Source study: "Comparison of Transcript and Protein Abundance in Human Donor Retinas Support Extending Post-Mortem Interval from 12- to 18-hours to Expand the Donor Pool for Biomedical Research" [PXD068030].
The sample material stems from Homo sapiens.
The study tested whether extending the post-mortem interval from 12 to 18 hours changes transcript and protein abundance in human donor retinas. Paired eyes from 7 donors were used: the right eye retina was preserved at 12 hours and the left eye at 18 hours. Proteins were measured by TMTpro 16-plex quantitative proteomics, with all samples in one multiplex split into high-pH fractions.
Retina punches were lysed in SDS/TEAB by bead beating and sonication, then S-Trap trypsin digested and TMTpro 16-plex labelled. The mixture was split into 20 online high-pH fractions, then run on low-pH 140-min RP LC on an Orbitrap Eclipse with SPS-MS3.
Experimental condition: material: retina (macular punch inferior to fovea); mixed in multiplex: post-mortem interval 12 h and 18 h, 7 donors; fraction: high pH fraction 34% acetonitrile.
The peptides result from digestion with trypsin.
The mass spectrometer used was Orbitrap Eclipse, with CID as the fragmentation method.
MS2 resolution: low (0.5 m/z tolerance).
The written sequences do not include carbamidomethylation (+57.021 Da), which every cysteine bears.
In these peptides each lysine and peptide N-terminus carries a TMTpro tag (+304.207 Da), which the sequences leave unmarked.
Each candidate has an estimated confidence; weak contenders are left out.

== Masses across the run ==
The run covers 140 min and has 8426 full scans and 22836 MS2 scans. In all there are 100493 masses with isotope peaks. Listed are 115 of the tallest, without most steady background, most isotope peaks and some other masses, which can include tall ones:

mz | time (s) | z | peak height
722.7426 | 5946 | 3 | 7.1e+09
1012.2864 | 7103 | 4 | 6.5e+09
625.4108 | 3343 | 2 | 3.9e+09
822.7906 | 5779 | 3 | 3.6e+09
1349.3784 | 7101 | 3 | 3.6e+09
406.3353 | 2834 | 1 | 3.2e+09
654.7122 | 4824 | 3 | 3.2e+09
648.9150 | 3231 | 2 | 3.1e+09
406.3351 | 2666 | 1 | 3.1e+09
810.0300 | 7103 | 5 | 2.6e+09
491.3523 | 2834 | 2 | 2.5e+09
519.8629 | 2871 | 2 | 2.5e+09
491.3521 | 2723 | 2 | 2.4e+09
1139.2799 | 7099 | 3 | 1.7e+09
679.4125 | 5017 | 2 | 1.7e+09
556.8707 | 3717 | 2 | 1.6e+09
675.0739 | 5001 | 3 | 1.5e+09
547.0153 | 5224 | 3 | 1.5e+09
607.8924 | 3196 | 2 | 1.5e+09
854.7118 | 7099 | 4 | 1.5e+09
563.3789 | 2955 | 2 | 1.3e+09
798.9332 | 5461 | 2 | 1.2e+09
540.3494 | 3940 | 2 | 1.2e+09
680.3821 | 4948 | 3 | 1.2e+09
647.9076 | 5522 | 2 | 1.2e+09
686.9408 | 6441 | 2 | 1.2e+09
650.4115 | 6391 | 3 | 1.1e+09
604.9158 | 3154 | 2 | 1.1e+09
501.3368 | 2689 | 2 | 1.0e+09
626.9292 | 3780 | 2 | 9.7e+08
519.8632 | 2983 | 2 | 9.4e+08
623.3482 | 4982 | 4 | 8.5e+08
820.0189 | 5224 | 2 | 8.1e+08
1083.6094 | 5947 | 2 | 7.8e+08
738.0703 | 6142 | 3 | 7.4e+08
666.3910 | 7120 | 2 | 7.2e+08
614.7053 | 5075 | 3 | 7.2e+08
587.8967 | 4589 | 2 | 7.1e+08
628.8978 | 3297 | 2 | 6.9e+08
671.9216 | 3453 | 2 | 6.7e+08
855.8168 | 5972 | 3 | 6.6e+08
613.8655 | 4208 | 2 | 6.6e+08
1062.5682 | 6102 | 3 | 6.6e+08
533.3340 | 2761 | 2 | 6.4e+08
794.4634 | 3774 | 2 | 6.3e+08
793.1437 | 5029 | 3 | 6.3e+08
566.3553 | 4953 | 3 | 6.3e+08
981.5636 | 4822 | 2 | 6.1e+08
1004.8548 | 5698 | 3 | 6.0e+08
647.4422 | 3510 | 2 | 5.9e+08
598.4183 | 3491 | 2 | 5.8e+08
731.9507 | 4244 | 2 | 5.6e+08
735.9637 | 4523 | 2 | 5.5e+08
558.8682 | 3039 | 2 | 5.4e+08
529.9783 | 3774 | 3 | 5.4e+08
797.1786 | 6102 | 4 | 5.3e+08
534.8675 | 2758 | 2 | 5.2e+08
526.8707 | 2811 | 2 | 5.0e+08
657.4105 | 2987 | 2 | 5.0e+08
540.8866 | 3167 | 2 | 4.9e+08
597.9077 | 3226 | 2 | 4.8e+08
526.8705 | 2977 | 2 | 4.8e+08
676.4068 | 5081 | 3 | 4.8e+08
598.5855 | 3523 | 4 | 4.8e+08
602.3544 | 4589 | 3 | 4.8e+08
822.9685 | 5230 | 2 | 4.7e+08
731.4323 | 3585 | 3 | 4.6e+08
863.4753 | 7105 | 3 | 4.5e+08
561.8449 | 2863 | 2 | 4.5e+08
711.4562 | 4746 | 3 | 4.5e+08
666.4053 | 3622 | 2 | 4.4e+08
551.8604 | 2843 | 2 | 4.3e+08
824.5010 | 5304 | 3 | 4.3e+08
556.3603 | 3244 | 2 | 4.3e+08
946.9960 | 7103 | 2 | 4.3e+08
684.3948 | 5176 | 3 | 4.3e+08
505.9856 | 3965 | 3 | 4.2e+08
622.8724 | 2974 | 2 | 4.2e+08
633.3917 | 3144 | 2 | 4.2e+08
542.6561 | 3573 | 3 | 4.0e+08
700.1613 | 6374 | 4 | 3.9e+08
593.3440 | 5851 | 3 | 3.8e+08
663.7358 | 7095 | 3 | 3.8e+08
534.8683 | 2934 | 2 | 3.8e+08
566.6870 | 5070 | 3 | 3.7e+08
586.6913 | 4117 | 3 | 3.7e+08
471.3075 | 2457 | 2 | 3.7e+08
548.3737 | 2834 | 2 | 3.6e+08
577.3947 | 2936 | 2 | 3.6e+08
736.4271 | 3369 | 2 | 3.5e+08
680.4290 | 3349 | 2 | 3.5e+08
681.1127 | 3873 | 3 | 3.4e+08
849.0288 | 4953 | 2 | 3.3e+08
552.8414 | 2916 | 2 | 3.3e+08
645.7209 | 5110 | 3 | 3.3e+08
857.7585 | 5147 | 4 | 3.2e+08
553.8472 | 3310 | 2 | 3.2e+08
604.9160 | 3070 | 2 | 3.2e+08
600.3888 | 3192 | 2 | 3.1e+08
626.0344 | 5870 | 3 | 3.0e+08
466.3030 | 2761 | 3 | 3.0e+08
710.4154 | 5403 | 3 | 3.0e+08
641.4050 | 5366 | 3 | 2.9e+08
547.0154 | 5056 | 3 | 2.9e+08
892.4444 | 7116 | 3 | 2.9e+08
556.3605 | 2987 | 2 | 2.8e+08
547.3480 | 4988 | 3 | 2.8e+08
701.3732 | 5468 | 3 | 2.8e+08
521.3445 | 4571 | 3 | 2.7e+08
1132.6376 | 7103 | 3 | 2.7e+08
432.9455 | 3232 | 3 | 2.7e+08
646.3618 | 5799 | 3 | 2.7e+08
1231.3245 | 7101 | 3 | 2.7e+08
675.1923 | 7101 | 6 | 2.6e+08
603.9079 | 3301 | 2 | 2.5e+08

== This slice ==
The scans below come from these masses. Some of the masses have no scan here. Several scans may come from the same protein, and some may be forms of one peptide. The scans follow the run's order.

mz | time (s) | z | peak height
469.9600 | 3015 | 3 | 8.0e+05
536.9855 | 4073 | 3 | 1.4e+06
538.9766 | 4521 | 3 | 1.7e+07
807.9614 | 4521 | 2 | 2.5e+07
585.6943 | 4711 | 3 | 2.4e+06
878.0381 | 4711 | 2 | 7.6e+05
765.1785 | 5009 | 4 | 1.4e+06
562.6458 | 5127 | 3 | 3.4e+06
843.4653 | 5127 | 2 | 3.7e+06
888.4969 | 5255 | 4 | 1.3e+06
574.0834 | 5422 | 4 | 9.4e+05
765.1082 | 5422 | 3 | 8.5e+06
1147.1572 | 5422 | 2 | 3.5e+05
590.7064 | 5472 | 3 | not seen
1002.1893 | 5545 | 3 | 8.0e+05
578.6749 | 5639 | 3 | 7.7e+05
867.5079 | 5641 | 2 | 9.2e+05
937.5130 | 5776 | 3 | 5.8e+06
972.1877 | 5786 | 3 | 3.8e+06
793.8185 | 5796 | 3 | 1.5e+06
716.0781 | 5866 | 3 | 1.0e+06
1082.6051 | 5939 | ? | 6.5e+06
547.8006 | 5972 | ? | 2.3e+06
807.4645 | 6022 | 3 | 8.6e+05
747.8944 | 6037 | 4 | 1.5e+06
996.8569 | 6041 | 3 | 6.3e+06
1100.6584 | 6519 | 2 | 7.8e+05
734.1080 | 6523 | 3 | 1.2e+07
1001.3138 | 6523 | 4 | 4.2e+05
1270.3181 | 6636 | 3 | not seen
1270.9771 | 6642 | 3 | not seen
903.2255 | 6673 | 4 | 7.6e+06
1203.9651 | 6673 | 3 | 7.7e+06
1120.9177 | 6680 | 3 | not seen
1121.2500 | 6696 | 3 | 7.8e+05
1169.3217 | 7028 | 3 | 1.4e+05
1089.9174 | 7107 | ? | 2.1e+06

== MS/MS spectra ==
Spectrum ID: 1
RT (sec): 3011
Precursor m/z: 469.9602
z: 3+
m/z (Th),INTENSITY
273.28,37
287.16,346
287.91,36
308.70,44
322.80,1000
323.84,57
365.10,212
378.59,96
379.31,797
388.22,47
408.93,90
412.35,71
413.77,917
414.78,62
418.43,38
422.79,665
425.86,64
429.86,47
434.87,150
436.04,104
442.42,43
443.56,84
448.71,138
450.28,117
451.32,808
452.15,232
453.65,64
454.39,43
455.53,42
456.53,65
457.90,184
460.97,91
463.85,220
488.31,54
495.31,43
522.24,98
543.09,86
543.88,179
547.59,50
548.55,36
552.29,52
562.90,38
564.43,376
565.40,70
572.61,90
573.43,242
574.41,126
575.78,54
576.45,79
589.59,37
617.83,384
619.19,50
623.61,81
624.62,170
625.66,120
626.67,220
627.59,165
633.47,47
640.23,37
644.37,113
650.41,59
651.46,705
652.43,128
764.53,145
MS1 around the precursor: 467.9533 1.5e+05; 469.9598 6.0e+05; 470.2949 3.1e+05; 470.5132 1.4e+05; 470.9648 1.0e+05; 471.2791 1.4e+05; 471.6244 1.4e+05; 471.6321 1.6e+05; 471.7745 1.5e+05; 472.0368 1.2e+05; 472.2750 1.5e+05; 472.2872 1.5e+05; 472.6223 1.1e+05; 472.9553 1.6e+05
Top hit: MHALSLK (99%)
Source protein: Nuclear pore complex protein Nup155 (NUP155, O75694)
Peak assignments:
451.32: y1
564.43: y2
651.46: y3
764.53: y4
418.43: y5++
573.43: b2
287.16: b2++
644.37: b3
322.80: b3++
379.31: b4++
422.79: b5++
633.47: y3-H2O
413.77: b5-H2O++
452.15: y1 isotope
565.40: y2 isotope
652.43: y3 isotope

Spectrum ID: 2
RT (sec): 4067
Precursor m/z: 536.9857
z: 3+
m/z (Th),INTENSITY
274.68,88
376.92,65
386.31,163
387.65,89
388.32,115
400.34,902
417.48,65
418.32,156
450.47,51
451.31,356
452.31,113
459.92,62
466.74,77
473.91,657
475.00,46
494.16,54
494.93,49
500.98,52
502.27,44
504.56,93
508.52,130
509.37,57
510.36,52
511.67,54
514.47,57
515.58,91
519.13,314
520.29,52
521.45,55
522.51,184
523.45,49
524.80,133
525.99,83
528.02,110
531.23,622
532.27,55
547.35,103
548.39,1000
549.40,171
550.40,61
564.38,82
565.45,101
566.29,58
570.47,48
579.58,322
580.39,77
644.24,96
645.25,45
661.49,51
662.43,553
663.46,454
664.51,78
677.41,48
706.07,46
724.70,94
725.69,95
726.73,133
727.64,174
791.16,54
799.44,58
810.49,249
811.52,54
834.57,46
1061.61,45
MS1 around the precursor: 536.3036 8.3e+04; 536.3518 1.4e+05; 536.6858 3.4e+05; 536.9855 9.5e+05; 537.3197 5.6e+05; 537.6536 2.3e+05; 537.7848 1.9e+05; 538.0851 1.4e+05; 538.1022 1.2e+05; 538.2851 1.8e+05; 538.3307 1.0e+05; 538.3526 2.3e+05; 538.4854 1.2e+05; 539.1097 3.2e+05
Top hit: LPFHFDPK (99%)
Source protein: Unconventional myosin-Vb (MYO5B, Q9ULV0)
Peak assignments:
451.31: y1
548.39: y2
274.68: y2++
663.46: y3
810.49: y4
418.32: b1
662.43: b3
799.44: b4
400.34: b4++
473.91: b5++
1061.61: b6
579.58: b7++
522.51: b6-H2O++
452.31: y1 isotope
549.40: y2 isotope
664.51: y3 isotope
811.52: y4 isotope

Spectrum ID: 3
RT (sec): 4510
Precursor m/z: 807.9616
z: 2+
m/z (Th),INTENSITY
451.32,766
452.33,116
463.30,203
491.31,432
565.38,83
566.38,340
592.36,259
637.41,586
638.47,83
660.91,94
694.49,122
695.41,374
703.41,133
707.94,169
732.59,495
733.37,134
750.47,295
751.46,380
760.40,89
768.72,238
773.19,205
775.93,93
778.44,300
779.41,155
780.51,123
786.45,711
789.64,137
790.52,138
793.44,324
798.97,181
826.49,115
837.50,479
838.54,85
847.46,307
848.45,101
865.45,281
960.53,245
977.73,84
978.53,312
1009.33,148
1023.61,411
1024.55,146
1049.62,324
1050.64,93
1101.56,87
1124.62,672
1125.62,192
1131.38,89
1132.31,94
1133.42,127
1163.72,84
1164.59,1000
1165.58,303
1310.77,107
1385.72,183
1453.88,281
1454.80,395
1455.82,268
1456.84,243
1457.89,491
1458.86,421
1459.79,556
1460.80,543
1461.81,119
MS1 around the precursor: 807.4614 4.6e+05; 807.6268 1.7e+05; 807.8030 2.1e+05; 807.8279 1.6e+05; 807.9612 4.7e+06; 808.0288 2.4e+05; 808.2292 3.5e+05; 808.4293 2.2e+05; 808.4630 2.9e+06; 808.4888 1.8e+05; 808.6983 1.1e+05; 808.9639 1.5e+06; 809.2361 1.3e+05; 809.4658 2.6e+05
Top hit: WTWSIADK (99%)
Source protein: Very long chain fatty acid elongase 4 (ELOVL4, Q9GZR5)
Peak assignments:
451.32: y1
566.38: y2
637.41: y3
837.50: y5
1023.61: y6
1124.62: y7
491.31: b1
592.36: b2
778.44: b3
865.45: b4
978.53: b5
1049.62: b6
1164.59: b7
760.40: b3-H2O
847.46: b4-H2O
960.53: b5-H2O
463.30: a1
750.47: y4 or a3
798.97: precursor-H2O++
452.33: y1 isotope
638.47: y3 isotope
779.41: b3 isotope
838.54: y5 isotope
848.45: b4-H2O isotope
1024.55: y6 isotope
1050.64: b6 isotope
1125.62: y7 isotope
1165.58: b7 isotope

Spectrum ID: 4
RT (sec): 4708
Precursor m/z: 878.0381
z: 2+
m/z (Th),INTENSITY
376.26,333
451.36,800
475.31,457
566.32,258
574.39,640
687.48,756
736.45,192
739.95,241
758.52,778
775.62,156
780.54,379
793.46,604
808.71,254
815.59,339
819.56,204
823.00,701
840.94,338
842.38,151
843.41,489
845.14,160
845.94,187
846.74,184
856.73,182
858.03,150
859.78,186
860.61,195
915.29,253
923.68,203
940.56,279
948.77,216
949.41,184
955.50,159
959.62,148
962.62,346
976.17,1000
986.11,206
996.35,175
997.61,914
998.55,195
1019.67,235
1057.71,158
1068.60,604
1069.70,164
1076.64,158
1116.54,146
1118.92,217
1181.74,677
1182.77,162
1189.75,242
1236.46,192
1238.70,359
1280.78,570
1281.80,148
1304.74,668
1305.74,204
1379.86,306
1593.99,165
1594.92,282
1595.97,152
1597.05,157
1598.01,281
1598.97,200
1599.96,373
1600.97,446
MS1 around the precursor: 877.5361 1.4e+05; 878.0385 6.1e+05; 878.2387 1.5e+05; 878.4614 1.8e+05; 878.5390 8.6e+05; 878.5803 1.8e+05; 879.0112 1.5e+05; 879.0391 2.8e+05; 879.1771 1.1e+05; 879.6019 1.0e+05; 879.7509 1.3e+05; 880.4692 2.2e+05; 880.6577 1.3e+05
Top hit: AVVLAGFGGLN[+0.9840]K (99%)
Source protein: Synaptic vesicle membrane protein VAT-1 homolog-like (VAT1L, Q9HCJ6)
Peak assignments:
451.36: y1
566.32: y2
736.45: y4
793.46: y5
940.56: y6
997.61: y7
1068.60: y8
1181.74: y9
1280.78: y10
1379.86: y11
376.26: b1
475.31: b2
574.39: b3
687.48: b4
758.52: b5
815.59: b6
962.62: b7
1019.67: b8
1076.64: b9
1189.75: b10
1304.74: b11
998.55: y7 isotope
1069.70: y8 isotope
1182.77: y9 isotope
1281.80: y10 isotope
1305.74: b11 isotope

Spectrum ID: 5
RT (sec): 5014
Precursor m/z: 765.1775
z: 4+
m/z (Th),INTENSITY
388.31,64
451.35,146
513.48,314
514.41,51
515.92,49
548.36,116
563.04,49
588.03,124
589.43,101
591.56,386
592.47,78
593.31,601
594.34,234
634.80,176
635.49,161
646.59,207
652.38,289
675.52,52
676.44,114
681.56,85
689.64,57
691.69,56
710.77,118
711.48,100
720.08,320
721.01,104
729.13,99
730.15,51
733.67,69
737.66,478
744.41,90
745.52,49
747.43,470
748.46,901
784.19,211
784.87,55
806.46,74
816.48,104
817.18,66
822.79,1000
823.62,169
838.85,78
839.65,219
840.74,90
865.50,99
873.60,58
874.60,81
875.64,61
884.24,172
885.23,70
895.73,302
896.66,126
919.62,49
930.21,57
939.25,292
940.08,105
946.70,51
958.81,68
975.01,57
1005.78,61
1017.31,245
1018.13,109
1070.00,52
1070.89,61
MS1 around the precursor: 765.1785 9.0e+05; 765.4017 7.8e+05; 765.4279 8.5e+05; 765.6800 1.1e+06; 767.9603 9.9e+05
Top hit: IVSAMLENESIQGLSGVKPTGYR (99%)
Source protein: Unconventional myosin-Vb (MYO5B, Q9ULV0)
Peak assignments:
593.31: y5
513.48: y6++
591.56: y8++
720.08: y11++
784.19: y12++
884.24: y14++
1005.78: y16++
1070.00: y17++
675.52: b4
806.46: b5
919.62: b6
895.73: b14++
939.25: b15++
1017.31: b17++
737.66: b11-H2O++
594.34: y5 isotope

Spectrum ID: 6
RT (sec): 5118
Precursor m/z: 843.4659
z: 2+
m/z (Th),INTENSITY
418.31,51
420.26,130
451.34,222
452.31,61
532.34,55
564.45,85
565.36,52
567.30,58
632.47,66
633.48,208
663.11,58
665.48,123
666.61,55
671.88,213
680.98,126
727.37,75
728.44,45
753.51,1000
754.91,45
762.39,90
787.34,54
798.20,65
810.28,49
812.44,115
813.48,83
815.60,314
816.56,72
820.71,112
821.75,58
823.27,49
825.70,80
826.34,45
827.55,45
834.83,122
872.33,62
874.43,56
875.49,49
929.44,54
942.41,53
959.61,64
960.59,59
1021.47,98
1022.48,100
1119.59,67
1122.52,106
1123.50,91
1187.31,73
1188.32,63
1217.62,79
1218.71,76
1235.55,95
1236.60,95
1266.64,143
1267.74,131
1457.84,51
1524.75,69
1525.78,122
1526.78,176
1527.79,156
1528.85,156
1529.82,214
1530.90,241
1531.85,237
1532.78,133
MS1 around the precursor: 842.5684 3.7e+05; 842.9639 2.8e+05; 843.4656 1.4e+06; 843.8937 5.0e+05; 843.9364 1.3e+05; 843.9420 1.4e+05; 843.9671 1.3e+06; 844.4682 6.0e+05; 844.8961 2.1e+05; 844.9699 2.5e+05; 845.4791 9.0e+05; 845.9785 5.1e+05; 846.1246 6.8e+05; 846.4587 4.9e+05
Top hit: DFCFFTIK (99%)
Source protein: SURP and G-patch domain-containing protein 2 (SUGP2, Q8IX01)
Peak assignments:
451.34: y1
564.45: y2
665.48: y3
812.44: y4
959.61: y5
1119.59: y6
1266.64: y7
420.26: b1
567.30: b2
727.37: b3
874.43: b4
1021.47: b5
1122.52: b6
1235.55: b7
1217.62: b7-H2O
452.31: y1 isotope
666.61: y3 isotope
728.44: b3 isotope
1123.50: b6 isotope
1218.71: b7-H2O isotope
1267.74: y7 isotope

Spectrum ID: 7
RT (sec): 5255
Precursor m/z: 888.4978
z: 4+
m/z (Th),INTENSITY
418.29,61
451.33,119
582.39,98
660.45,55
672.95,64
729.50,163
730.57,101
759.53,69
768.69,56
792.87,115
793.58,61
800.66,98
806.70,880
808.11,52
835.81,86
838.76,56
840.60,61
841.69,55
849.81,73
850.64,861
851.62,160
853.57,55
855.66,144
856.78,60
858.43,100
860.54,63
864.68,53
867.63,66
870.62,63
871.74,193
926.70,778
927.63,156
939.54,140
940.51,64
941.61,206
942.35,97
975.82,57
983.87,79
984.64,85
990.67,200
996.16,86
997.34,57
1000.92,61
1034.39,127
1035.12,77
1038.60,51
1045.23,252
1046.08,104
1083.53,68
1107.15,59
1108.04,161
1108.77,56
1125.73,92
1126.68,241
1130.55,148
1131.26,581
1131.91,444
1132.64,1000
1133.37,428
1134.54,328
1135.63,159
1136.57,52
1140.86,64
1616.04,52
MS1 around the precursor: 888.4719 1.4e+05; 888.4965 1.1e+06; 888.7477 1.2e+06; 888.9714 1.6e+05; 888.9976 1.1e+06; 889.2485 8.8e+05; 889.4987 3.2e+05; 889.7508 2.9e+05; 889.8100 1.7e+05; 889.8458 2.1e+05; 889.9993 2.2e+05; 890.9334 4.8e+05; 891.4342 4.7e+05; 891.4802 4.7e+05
Top hit: IFTTGDVNKDGKLDFEEFMK (99%)
Source protein: Mitochondrial adenyl nucleotide antiporter SLC25A24 (SLC25A24, Q6NUK1)
Peak assignments:
451.33: y1
582.39: y2
729.50: y3
858.43: y4
926.70: y10++
838.76: y13+++
871.74: y14+++
1045.23: y19+++
418.29: b1
939.54: b6
1038.60: b7
792.87: b9++
850.64: b10++
806.70: b14+++
855.66: b15+++
941.61: b17+++
1034.39: b19+++
840.60: y4-H2O
800.66: y12+++ or b14-H2O+++
730.57: y3 isotope
940.51: b6 isotope

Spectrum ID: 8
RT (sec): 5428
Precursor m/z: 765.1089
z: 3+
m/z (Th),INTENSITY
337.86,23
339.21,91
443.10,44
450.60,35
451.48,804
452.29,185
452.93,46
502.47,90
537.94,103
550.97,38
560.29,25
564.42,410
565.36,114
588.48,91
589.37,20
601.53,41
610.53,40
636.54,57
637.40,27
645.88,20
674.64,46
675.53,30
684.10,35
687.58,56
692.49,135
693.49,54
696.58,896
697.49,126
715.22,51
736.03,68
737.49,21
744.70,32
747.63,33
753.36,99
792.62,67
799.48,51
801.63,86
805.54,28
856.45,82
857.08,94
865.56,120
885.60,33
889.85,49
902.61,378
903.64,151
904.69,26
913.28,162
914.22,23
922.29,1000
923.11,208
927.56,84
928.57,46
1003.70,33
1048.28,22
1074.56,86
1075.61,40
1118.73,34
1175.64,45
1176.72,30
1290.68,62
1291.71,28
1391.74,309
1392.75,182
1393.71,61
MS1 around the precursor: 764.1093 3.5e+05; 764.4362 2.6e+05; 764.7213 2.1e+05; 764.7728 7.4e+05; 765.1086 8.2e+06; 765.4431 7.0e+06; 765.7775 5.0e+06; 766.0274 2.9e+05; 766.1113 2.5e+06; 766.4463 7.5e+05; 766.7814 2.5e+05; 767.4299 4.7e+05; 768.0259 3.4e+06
Top hit: FIAYQFTDTPLQIK (99%)
Source protein: Transcription elongation factor SPT5 (SUPT5H, O00267)
Peak assignments:
451.48: y1
564.42: y2
692.49: y3
805.54: y4
902.61: y5
1003.70: y6
502.47: y6++
1118.73: y7
610.53: y8++
684.10: y9++
636.54: b3
799.48: b4
927.56: b5
1074.56: b6
537.94: b6++
1175.64: b7
588.48: b7++
1290.68: b8
645.88: b8++
1391.74: b9
696.58: b9++
801.63: b11++
922.29: b13++
885.60: y5-NH3
736.03: b10-H2O++
792.62: b11-H2O++
913.28: b13-H2O++ or y13-NH3++
637.40: b3 isotope
693.49: y3 isotope
903.64: y5 isotope
928.57: b5 isotope
1075.61: b6 isotope
1176.72: b7 isotope
1291.71: b8 isotope
1392.75: b9 isotope

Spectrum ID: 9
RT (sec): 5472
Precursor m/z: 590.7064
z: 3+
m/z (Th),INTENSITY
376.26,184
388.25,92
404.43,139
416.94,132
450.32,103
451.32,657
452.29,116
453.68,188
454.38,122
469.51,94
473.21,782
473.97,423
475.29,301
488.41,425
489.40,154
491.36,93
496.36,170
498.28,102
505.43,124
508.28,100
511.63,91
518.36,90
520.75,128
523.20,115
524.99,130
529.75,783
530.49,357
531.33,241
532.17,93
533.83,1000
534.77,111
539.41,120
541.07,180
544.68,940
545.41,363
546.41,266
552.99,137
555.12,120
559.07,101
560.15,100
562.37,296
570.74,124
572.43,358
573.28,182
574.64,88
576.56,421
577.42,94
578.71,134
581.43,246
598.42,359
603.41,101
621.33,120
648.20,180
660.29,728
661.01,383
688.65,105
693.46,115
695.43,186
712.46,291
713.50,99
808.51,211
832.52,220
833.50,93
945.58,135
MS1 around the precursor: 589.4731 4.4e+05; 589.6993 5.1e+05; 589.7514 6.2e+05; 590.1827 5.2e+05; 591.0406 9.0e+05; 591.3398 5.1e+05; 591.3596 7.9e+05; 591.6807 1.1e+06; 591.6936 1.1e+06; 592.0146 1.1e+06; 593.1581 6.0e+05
Top hit: TLALEIINFK (99%)
Source protein: Poly [ADP-ribose] polymerase tankyrase-1 (TNKS, O95271)
Peak assignments:
451.32: y1
598.42: y2
712.46: y3
832.52: b5
416.94: b5++
945.58: b6
473.21: b6++
529.75: b7++
660.29: b9++
572.43: b3-H2O
491.36: a2
562.37: a3
452.29: y1 isotope
573.28: b3-H2O isotope
713.50: y3 isotope
833.50: b5 isotope

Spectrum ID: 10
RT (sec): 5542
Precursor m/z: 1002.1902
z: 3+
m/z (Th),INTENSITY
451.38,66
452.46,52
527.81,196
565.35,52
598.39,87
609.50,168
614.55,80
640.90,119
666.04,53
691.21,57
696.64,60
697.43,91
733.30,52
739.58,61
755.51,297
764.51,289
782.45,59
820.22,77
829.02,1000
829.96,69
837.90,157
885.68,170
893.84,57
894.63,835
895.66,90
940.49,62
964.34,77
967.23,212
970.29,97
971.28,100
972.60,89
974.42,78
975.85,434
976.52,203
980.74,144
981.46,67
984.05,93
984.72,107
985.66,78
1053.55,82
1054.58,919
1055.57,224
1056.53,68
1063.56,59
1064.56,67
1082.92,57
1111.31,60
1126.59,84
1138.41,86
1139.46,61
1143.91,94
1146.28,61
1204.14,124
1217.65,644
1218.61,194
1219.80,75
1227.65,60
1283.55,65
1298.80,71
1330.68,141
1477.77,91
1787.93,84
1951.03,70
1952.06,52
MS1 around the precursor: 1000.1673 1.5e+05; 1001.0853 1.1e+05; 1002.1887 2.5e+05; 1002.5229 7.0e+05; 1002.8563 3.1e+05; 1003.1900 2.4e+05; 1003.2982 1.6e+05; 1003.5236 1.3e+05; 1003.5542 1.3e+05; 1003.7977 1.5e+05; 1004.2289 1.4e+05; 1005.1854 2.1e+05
Top hit: FISGSMAGATAQTFIYPMEVM[+15.9949]K (98%)
Source protein: Mitochondrial adenyl nucleotide antiporter SLC25A24 (SLC25A24, Q6NUK1)
Peak assignments:
451.38: y1
598.39: y2
697.43: y3
1054.58: y6
527.81: y6++
1217.65: y7
609.50: y7++
1330.68: y8
666.04: y8++
1477.77: y9
739.58: y9++
565.35: b2
1126.59: b9
1227.65: b10
1298.80: b11
764.51: b13++
837.90: b14++
1787.93: b15
894.63: b15++
1951.03: b16
1204.14: b20++
640.90: b11-H2O++
755.51: b13-H2O++
829.02: b14-H2O++
885.68: b15-H2O++
967.23: b16-H2O++ or y14-NH3++
975.85: y14++ or b16++
1218.61: y7 isotope
1952.06: b16 isotope

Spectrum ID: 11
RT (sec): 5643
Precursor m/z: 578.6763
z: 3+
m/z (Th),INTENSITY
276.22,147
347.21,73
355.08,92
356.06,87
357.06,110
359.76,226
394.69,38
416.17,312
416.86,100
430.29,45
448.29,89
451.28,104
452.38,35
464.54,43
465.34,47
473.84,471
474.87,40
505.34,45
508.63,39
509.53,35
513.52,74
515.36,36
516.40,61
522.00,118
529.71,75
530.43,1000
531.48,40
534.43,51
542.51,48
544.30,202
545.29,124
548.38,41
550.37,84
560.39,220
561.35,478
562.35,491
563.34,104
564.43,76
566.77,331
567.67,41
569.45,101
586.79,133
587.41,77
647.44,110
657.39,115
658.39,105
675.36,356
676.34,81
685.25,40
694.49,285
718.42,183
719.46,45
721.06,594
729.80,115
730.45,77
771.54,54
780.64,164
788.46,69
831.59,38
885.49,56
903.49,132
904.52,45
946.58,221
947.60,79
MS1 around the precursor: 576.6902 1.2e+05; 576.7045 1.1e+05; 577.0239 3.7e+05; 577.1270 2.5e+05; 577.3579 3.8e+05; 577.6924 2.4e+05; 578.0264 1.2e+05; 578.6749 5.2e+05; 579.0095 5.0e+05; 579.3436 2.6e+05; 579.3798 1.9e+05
Top hit: SLAAALDILNTATR (99%)
Source protein: F-box only protein 30 (FBXO30, Q8TB52)
Peak assignments:
276.22: y2
347.21: y3
448.29: y4
562.35: y5
675.36: y6
788.46: y7
394.69: y7++
903.49: y8
505.34: b2
647.44: b4
718.42: b5
359.76: b5++
831.59: b6
946.58: b7
473.84: b7++
530.43: b8++
586.79: b9++
694.49: b11++
780.64: b13++
430.29: y4-H2O
657.39: y6-H2O
885.49: y8-H2O
721.06: b12-H2O++
548.38: a3
544.30: y10++ or y5-H2O
563.34: y5 isotope
676.34: y6 isotope
719.46: b5 isotope
904.52: y8 isotope
947.60: b7 isotope

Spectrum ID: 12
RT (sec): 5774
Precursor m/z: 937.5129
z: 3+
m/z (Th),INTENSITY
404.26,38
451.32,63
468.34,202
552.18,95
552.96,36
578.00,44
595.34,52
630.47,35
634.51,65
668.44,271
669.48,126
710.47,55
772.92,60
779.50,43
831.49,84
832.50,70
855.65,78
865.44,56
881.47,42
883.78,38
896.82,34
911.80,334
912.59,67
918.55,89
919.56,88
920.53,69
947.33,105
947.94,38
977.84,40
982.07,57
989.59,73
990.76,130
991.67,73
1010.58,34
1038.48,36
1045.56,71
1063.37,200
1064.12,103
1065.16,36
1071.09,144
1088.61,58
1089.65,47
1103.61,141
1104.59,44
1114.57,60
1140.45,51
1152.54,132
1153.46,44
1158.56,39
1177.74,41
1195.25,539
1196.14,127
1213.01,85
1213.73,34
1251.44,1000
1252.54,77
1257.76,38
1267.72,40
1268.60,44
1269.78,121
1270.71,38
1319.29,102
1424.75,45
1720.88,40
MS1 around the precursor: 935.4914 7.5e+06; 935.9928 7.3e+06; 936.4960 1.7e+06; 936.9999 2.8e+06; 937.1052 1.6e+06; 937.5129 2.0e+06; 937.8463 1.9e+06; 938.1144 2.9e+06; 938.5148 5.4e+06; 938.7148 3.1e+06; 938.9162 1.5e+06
Top hit: VLLGCGALSSTCGQLASYPLALVR (90%)
Source protein: Mitochondrial adenyl nucleotide antiporter SLC25A24 (SLC25A24, Q6NUK1)
Peak assignments:
668.44: y6
831.49: y7
918.55: y8
989.59: y9
552.18: y10++
404.26: b1
630.47: b3
1088.61: b8
911.80: b15++
947.33: b16++
990.76: b17++
1213.01: b21++
1213.73: y11-NH3
1195.25: y23-H2O++
1063.37: b18-H2O++
1089.65: b8 isotope

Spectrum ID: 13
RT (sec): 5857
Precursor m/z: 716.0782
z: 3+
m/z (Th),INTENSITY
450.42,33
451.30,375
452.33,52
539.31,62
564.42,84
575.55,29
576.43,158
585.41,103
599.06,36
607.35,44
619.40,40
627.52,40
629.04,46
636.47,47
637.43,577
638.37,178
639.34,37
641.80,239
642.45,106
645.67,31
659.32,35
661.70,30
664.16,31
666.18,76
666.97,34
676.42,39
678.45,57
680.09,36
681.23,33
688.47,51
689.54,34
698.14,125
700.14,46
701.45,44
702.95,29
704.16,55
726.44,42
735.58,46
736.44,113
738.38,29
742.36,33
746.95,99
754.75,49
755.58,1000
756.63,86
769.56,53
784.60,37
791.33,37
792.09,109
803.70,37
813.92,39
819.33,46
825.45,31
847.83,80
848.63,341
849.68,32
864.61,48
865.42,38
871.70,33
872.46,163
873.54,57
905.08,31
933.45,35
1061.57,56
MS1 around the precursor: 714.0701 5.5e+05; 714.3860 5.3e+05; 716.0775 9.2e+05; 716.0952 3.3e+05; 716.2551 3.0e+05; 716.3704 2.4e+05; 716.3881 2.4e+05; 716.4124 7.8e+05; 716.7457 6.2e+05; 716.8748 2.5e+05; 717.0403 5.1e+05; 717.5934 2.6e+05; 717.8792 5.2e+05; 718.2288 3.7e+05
Top hit: YADFAPSLLQVWK (99%)
Source protein: Regulator of nonsense transcripts 2 (UPF2, Q9HAU5)
Peak assignments:
451.30: y1
637.43: y2
736.44: y3
864.61: y4
746.95: y10++
539.31: b2
872.46: b5
585.41: b8++
641.80: b9++
755.58: b11++
848.63: b12++
619.40: y2-H2O
576.43: b8-H2O++
452.33: y1 isotope
638.37: y2 isotope
873.54: b5 isotope

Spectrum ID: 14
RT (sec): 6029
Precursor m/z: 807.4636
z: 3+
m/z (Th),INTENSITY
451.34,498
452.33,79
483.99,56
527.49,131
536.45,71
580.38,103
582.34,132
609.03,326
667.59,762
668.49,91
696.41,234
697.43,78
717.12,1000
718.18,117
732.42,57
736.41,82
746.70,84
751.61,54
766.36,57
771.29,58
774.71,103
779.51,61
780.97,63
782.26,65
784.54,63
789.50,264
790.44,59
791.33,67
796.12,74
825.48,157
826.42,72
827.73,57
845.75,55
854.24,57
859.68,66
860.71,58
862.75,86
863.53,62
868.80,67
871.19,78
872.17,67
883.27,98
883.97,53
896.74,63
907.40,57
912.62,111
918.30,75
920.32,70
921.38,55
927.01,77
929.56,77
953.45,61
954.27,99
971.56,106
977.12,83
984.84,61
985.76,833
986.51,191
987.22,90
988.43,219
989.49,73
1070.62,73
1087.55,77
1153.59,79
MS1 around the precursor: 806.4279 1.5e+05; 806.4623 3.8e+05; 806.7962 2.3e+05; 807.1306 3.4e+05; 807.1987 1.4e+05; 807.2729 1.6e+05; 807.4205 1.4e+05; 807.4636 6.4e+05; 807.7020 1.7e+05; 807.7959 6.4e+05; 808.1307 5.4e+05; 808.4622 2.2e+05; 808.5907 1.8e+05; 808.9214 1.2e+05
Top hit: VIPAVSISYVVYENMK (99%)
Source protein: Mitochondrial adenyl nucleotide antiporter SLC25A23 (SLC25A23, Q9BV35)
Peak assignments:
451.34: y1
582.34: y2
696.41: y3
825.48: y4
988.43: y5
1087.55: y6
784.54: b5
536.45: b8++
667.59: b10++
717.12: b11++
985.76: b15++
971.56: y5-NH3
527.49: b8-H2O++
609.03: b9-H2O++
789.50: b12-H2O++
452.33: y1 isotope
697.43: y3 isotope
826.42: y4 isotope
989.49: y5 isotope

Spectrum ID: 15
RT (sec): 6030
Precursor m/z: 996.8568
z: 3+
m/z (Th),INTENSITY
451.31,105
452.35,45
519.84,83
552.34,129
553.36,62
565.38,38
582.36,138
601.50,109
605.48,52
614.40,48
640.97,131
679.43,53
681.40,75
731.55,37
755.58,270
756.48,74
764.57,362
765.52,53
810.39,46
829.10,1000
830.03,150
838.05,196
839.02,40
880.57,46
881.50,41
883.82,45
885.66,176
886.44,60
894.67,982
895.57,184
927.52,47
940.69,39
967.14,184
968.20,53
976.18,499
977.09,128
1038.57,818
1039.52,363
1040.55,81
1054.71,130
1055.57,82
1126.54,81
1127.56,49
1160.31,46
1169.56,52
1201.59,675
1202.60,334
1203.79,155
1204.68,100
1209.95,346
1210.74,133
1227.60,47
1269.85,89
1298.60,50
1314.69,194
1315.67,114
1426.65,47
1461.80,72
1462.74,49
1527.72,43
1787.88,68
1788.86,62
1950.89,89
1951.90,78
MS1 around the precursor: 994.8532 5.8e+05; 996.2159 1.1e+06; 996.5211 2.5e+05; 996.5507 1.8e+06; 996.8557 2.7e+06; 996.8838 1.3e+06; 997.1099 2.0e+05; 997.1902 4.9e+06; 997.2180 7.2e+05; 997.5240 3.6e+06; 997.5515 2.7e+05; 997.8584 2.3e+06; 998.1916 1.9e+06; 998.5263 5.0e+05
Against scan 10, the neutral mass is about 16.00 Da lighter. The peaks in common include that scan's b10, b11, b13++, b14++, b15, b15++, b16 and y1. Shifted by that mass, divided by the ion's charge: that scan's y2 to 582.36, y3 to 681.40, y6 to 1038.57, y6++ to 519.84, y7 to 1201.59.
Top hit: FISGSMAGATAQTFIYPMEVMK (99%)
Source protein: Mitochondrial adenyl nucleotide antiporter SLC25A24 (SLC25A24, Q6NUK1)
Peak assignments:
451.31: y1
582.36: y2
681.40: y3
810.39: y4
1038.57: y6
519.84: y6++
1201.59: y7
601.50: y7++
1314.69: y8
1461.80: y9
731.55: y9++
1169.56: y19++
565.38: b2
927.52: b6
1126.54: b9
1227.60: b10
1298.60: b11
1426.65: b12
1527.72: b13
764.57: b13++
838.05: b14++
1787.88: b15
894.67: b15++
1950.89: b16
976.18: b16++
1269.85: b21++
640.97: b11-H2O++
755.58: b13-H2O++
829.10: b14-H2O++
885.66: b15-H2O++
967.14: b16-H2O++
1039.52: y6 isotope
1127.56: b9 isotope
1202.60: y7 isotope
1315.67: y8 isotope
1462.74: y9 isotope
1788.86: b15 isotope
1951.90: b16 isotope

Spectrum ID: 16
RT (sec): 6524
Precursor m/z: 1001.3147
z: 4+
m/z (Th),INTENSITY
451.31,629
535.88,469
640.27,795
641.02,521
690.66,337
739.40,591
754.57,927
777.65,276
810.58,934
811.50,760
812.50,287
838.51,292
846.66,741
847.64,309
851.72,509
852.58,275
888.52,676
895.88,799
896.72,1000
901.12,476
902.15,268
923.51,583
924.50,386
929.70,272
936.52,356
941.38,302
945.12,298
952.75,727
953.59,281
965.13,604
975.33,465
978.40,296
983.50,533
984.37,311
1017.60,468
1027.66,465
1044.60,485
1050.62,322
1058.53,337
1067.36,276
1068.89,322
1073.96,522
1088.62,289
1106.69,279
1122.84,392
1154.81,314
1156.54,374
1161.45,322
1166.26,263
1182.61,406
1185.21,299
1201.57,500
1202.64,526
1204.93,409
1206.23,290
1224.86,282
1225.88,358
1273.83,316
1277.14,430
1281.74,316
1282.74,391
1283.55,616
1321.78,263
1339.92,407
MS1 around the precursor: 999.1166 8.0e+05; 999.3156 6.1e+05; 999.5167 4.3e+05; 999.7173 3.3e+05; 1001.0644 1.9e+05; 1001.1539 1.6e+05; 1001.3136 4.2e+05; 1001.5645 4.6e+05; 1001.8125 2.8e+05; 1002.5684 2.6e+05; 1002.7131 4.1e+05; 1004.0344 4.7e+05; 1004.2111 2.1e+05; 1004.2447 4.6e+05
Top hit: SVFKPIVQIAVIENSESLDCQLLAVTHAGVR (99%)
Source protein: Nuclear pore complex protein Nup155 (NUP155, O75694)
Peak assignments:
640.27: y6
739.40: y7
810.58: y8
923.51: y9
1106.69: y20++
1156.54: y21++
978.40: y27+++
535.88: b4++
641.02: b6++
690.66: b7++
754.57: b8++
846.66: b10++
952.75: b12++
1225.88: b17++
1282.74: b18++
1339.92: b19++
1224.86: b28+++
924.50: y9 isotope

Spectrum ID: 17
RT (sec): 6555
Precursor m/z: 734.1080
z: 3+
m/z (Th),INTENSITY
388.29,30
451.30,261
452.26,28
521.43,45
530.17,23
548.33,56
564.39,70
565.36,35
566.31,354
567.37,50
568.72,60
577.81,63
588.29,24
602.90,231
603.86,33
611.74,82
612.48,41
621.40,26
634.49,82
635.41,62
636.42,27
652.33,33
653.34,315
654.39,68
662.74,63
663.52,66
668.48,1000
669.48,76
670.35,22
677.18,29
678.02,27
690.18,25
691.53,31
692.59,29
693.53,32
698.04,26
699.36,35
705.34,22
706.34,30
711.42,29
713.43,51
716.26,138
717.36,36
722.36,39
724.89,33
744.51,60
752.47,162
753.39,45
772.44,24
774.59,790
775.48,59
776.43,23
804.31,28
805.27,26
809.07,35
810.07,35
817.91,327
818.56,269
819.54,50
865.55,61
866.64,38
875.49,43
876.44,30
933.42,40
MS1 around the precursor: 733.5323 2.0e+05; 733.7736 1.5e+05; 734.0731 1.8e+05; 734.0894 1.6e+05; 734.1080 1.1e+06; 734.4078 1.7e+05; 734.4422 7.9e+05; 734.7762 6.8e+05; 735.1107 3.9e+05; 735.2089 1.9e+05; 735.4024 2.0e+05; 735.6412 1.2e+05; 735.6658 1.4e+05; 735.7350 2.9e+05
Top hit: ILQIAESYLIVSDK (90%)
Source protein: Tubulin-specific chaperone D (TBCD, Q9BTW9)
Peak assignments:
451.30: y1
566.31: y2
653.34: y3
752.47: y4
865.55: y5
772.44: b4
611.74: b8++
668.48: b9++
774.59: b11++
817.91: b12++
548.33: y2-H2O
602.90: b8-H2O++
452.26: y1 isotope
567.37: y2 isotope
654.39: y3 isotope
753.39: y4 isotope
866.64: y5 isotope

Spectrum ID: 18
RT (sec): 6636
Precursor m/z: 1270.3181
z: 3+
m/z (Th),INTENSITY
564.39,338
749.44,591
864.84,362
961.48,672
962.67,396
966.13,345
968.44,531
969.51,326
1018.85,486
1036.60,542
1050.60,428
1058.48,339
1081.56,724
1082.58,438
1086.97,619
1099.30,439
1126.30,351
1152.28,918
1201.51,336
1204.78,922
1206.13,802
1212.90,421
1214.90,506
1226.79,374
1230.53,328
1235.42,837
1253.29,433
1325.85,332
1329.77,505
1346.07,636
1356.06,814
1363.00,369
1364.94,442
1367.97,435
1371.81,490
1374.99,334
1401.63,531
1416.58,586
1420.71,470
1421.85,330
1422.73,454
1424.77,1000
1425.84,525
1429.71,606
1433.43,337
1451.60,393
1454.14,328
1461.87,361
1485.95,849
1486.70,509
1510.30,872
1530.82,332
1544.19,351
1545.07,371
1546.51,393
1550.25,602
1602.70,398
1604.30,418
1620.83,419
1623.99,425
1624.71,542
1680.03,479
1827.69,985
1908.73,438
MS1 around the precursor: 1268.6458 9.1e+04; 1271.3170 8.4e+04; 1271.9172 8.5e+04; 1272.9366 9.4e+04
Top hit: LAIFPDGTHNDTWQCQGYFTALEQFIK (99%)
Source protein: Protein ABHD13 (ABHD13, Q7L211)
Peak assignments:
564.39: y2
968.44: y5
1081.56: y6
1620.83: y11
1018.85: y14++
1346.07: y19++
1424.77: y21++
1530.82: y23++
1604.30: y24++
749.44: b4
961.48: b6
1485.95: b23++
1680.03: b26++
962.67: b6 isotope
969.51: y5 isotope
1082.58: y6 isotope

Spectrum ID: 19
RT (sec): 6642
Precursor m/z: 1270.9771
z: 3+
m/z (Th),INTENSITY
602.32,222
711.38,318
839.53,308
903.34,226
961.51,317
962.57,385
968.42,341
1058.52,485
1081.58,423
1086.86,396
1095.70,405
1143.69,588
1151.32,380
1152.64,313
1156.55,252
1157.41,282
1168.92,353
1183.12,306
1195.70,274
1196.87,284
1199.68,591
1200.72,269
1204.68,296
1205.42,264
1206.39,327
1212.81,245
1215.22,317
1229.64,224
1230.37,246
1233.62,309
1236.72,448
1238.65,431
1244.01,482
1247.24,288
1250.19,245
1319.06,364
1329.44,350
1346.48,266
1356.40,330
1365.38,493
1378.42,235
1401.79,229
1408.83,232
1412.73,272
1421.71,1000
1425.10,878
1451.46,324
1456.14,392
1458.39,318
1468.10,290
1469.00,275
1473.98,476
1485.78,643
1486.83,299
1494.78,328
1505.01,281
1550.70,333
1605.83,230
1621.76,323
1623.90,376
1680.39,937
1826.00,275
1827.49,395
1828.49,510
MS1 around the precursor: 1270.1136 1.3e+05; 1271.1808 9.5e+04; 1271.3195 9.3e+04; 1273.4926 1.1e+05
Top hit: LAIFPDGTHN[+0.9840]DTWQCQGYFTALEQFIK via the M+1 peak (55%) or LAIFPDGTHNDTWQCQ[+0.9840]GYFTALEQFIK via the M+1 peak (5%)
Source protein: Protein ABHD13 (ABHD13, Q7L211), if the peptide is right
Peak assignments for the leading candidate:
711.38: y3
839.53: y4
968.42: y5
1081.58: y6
1152.64: y7
1346.48: y19++
1425.10: y21++
602.32: b3
961.51: b6
1095.70: b16++
1205.42: b18++
1329.44: b20++
1365.38: b21++
1421.71: b22++
1550.70: b24++
1623.90: b25++
1680.39: b26++
1412.73: b22-H2O++

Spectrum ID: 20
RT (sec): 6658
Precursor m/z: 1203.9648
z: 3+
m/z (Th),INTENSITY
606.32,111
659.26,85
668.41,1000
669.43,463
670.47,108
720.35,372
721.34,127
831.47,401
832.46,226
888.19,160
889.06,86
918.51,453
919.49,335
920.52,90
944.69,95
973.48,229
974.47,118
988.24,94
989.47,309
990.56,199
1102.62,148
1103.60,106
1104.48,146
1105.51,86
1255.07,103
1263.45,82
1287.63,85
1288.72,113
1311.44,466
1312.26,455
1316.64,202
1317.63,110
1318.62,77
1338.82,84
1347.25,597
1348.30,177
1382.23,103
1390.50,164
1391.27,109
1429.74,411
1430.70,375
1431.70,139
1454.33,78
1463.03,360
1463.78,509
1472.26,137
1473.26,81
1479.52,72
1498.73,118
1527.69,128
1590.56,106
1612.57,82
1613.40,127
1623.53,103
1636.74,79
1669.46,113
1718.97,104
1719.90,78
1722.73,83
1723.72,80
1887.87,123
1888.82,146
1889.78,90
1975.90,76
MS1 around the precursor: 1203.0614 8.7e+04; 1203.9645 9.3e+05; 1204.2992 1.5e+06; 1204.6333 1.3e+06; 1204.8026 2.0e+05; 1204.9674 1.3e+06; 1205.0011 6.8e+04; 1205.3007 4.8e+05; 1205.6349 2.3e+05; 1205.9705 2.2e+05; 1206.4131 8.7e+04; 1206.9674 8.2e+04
Against scan 12, the neutral mass is about 799.36 Da heavier. Recurring here: that scan's y6, y7, y8 and y9. Shifted by that mass, divided by the ion's charge: that scan's b3 to 1429.74 (b11 here), b8 to 1887.87 (b16 here), b15++ to 1311.44 (b23++ here), b17++ to 1390.50 (b25++ here), b21++ to 1612.57 (b29++ here).
Top hit: DSVNPGVMVLLGCGALSSTCGQLASYPLALVR (90%)
Source protein: Mitochondrial adenyl nucleotide antiporter SLC25A24 (SLC25A24, Q6NUK1)
Peak assignments:
668.41: y6
831.47: y7
918.51: y8
989.47: y9
1102.62: y10
1287.63: y12
1722.73: y16
606.32: b3
720.35: b4
973.48: b7
1104.48: b8
1316.64: b10
1429.74: b11
1887.87: b16
944.69: b16++
988.24: b17++
1255.07: b22++
1311.44: b23++
1390.50: b25++
1612.57: b29++
1288.72: a10
669.43: y6 isotope
721.34: b4 isotope
832.46: y7 isotope
919.49: y8 isotope
974.47: b7 isotope
990.56: y9 isotope
1103.60: y10 isotope
1105.51: b8 isotope
1317.63: b10 isotope
1430.70: b11 isotope
1723.72: y16 isotope
1888.82: b16 isotope

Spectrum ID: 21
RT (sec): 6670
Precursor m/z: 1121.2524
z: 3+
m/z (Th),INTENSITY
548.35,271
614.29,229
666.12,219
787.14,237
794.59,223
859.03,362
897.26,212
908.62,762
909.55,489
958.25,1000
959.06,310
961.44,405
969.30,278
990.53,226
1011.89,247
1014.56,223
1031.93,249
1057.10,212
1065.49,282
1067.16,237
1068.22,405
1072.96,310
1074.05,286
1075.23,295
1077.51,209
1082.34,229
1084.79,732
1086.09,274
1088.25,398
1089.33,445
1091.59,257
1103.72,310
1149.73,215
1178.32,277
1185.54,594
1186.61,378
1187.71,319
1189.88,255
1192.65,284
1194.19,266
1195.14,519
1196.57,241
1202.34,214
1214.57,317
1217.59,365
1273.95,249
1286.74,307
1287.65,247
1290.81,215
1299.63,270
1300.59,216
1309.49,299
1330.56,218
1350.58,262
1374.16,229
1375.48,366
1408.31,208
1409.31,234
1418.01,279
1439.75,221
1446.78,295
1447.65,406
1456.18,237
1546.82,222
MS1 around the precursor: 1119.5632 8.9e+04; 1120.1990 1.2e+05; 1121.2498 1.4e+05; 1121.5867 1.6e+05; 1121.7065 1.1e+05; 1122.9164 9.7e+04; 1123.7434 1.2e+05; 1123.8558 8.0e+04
Top hit: VM[+15.9949]AFVNYNAWAEVVCTPVEFVYK via the M+1 peak (90%)
Source protein: Synaptic vesicle membrane protein VAT-1 homolog-like (VAT1L, Q9HCJ6)
Peak assignments:
614.29: y2
1185.54: y7
1286.74: y8
1446.78: y9
1330.56: b9
794.59: b11++
859.03: b12++
908.62: b13++
958.25: b14++
1374.16: b21++
1456.18: b22++
1088.25: b16++ or y6
1287.65: y8 isotope

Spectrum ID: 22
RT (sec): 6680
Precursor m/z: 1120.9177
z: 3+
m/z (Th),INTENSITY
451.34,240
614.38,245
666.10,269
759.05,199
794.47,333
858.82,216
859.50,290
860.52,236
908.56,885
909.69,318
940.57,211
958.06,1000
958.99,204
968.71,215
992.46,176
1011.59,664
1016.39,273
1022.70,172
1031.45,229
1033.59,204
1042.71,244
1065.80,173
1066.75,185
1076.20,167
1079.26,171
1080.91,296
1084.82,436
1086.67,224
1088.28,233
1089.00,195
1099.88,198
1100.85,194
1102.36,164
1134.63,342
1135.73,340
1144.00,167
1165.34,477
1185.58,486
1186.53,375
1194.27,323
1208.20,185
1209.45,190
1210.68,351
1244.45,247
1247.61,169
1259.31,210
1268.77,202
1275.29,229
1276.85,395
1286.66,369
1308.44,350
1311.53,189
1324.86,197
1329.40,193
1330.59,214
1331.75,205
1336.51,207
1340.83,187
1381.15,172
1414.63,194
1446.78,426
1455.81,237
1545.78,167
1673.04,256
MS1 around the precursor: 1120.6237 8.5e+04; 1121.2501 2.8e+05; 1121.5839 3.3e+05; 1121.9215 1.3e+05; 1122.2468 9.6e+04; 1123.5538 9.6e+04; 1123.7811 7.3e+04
Top hit: VM[+15.9949]AFVNYNAWAEVVCTPVEFVYK (99%)
Source protein: Synaptic vesicle membrane protein VAT-1 homolog-like (VAT1L, Q9HCJ6)
Peak assignments:
451.34: y1
614.38: y2
1185.58: y7
1286.66: y8
1446.78: y9
1545.78: y10
1016.39: y14++
1247.61: y18++
1330.59: b9
794.47: b11++
858.82: b12++
908.56: b13++
958.06: b14++
1324.86: b20++
1455.81: b22++
1268.77: y8-H2O
1042.71: y15-H2O++
1331.75: b9 isotope

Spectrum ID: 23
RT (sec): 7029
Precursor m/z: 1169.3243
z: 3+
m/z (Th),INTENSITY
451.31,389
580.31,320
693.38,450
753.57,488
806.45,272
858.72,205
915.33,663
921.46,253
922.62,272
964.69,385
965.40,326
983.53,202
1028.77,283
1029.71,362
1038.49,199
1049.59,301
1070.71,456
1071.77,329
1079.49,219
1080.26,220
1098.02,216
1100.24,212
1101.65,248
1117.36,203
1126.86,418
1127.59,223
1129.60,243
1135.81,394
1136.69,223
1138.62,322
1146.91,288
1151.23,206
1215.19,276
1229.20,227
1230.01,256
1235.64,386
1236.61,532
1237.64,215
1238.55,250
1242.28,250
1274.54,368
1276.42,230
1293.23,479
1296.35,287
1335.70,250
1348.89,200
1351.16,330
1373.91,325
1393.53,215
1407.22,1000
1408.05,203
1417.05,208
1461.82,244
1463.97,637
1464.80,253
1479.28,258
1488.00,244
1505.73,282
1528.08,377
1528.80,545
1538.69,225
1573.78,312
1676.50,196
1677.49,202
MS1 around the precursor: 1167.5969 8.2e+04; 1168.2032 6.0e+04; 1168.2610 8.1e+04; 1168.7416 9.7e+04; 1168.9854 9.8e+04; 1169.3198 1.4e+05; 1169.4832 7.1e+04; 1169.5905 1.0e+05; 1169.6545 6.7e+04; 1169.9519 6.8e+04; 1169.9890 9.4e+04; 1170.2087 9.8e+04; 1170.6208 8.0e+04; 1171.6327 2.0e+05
Top hit: LAIIHCAGYSDPILVQ[+0.9840]TLWQDIIEK (60%) or LAIIHCAGYSDPILVQTLWQDIIEK via the M+1 peak (30%)
Source protein: Nuclear pore complex protein Nup155 (NUP155, O75694)
Peak assignments for the leading candidate:
451.31: y1
580.31: y2
693.38: y3
806.45: y4
921.46: y5
1049.59: y6
1235.64: y7
1505.73: b11
753.57: b11++
858.72: b13++
915.33: b14++
964.69: b15++
1079.49: b17++
1229.20: b19++
1293.23: b20++
1351.16: b21++
1407.22: b22++
1463.97: b23++
1528.80: b24++
1070.71: b17-H2O++
1127.59: b18-NH3++ or b18-H2O++

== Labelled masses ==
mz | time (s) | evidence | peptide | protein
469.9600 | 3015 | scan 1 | MHALSLK | NUP155
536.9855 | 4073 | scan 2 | LPFHFDPK | MYO5B
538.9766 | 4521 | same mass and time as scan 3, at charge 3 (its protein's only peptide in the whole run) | WTWSIADK | ELOVL4 (rests on one peptide)
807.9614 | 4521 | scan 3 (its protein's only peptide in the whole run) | WTWSIADK | ELOVL4 (rests on one peptide)
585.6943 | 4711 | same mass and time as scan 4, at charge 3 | AVVLAGFGGLN[+0.9840]K | VAT1L
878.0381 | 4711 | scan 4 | AVVLAGFGGLN[+0.9840]K | VAT1L
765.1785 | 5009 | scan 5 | IVSAMLENESIQGLSGVKPTGYR | MYO5B
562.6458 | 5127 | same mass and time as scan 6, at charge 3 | DFCFFTIK | SUGP2
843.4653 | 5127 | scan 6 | DFCFFTIK | SUGP2
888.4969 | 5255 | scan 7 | IFTTGDVNKDGKLDFEEFMK | SLC25A24
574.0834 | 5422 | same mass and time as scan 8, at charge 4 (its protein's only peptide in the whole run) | FIAYQFTDTPLQIK | SUPT5H (rests on one peptide)
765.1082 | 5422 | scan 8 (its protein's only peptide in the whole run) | FIAYQFTDTPLQIK | SUPT5H (rests on one peptide)
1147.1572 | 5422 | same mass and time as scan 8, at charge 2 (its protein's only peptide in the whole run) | FIAYQFTDTPLQIK | SUPT5H (rests on one peptide)
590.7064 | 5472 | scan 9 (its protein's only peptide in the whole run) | TLALEIINFK | TNKS (rests on one peptide)
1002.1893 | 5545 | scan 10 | FISGSMAGATAQTFIYPMEVM[+15.9949]K | SLC25A24
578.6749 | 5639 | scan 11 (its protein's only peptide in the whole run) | SLAAALDILNTATR | FBXO30 (rests on one peptide)
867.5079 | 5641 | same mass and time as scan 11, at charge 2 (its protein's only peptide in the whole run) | SLAAALDILNTATR | FBXO30 (rests on one peptide)
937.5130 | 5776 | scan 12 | VLLGCGALSSTCGQLASYPLALVR | SLC25A24
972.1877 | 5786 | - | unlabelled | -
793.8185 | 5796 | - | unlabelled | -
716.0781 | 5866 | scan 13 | YADFAPSLLQVWK | UPF2
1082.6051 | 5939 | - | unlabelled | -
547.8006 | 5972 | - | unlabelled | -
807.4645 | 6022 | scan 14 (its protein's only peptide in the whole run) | VIPAVSISYVVYENMK | SLC25A23 (rests on one peptide)
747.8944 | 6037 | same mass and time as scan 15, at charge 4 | FISGSMAGATAQTFIYPMEVMK | SLC25A24
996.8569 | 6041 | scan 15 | FISGSMAGATAQTFIYPMEVMK | SLC25A24
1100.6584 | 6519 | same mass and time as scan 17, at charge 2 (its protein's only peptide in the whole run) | ILQIAESYLIVSDK | TBCD (rests on one peptide)
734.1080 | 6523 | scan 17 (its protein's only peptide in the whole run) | ILQIAESYLIVSDK | TBCD (rests on one peptide)
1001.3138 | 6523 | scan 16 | SVFKPIVQIAVIENSESLDCQLLAVTHAGVR | NUP155
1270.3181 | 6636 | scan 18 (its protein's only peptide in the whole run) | LAIFPDGTHNDTWQCQGYFTALEQFIK | ABHD13 (rests on one peptide)
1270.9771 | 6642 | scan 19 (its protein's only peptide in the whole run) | LAIFPDGTHN[+0.9840]DTWQCQGYFTALEQFIK via the M+1 peak (uncertain) | ABHD13, if the peptide is right (rests on one peptide)
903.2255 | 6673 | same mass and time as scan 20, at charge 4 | DSVNPGVMVLLGCGALSSTCGQLASYPLALVR | SLC25A24
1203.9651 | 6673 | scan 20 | DSVNPGVMVLLGCGALSSTCGQLASYPLALVR | SLC25A24
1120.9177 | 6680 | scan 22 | VM[+15.9949]AFVNYNAWAEVVCTPVEFVYK | VAT1L
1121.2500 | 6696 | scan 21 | VM[+15.9949]AFVNYNAWAEVVCTPVEFVYK via the M+1 peak | VAT1L
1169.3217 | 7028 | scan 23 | LAIIHCAGYSDPILVQ[+0.9840]TLWQDIIEK (uncertain) | NUP155
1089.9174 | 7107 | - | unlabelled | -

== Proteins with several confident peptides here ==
- Scans 1, 16 and 23: 3 peptides of Nuclear pore complex protein Nup155 (NUP155, O75694). These scans cover residues 337-367, 1203-1227 and 1241-1247 of its 1391 residues.
- Scans 2 and 5: 2 peptides of Unconventional myosin-Vb (MYO5B, Q9ULV0). These scans cover residues 665-672 and 1617-1639 of its 1848 residues.
- Scans 4, 21 and 22: 2 peptides of Synaptic vesicle membrane protein VAT-1 homolog-like (VAT1L, Q9HCJ6). These scans cover residues 44-55 and 126-148 of its 419 residues.
- Scans 7, 10, 12, 15 and 20: 4 peptides of Mitochondrial adenyl nucleotide antiporter SLC25A24 (SLC25A24, Q6NUK1). These scans cover residues 63-82, 292-313 and 379-410 of its 477 residues.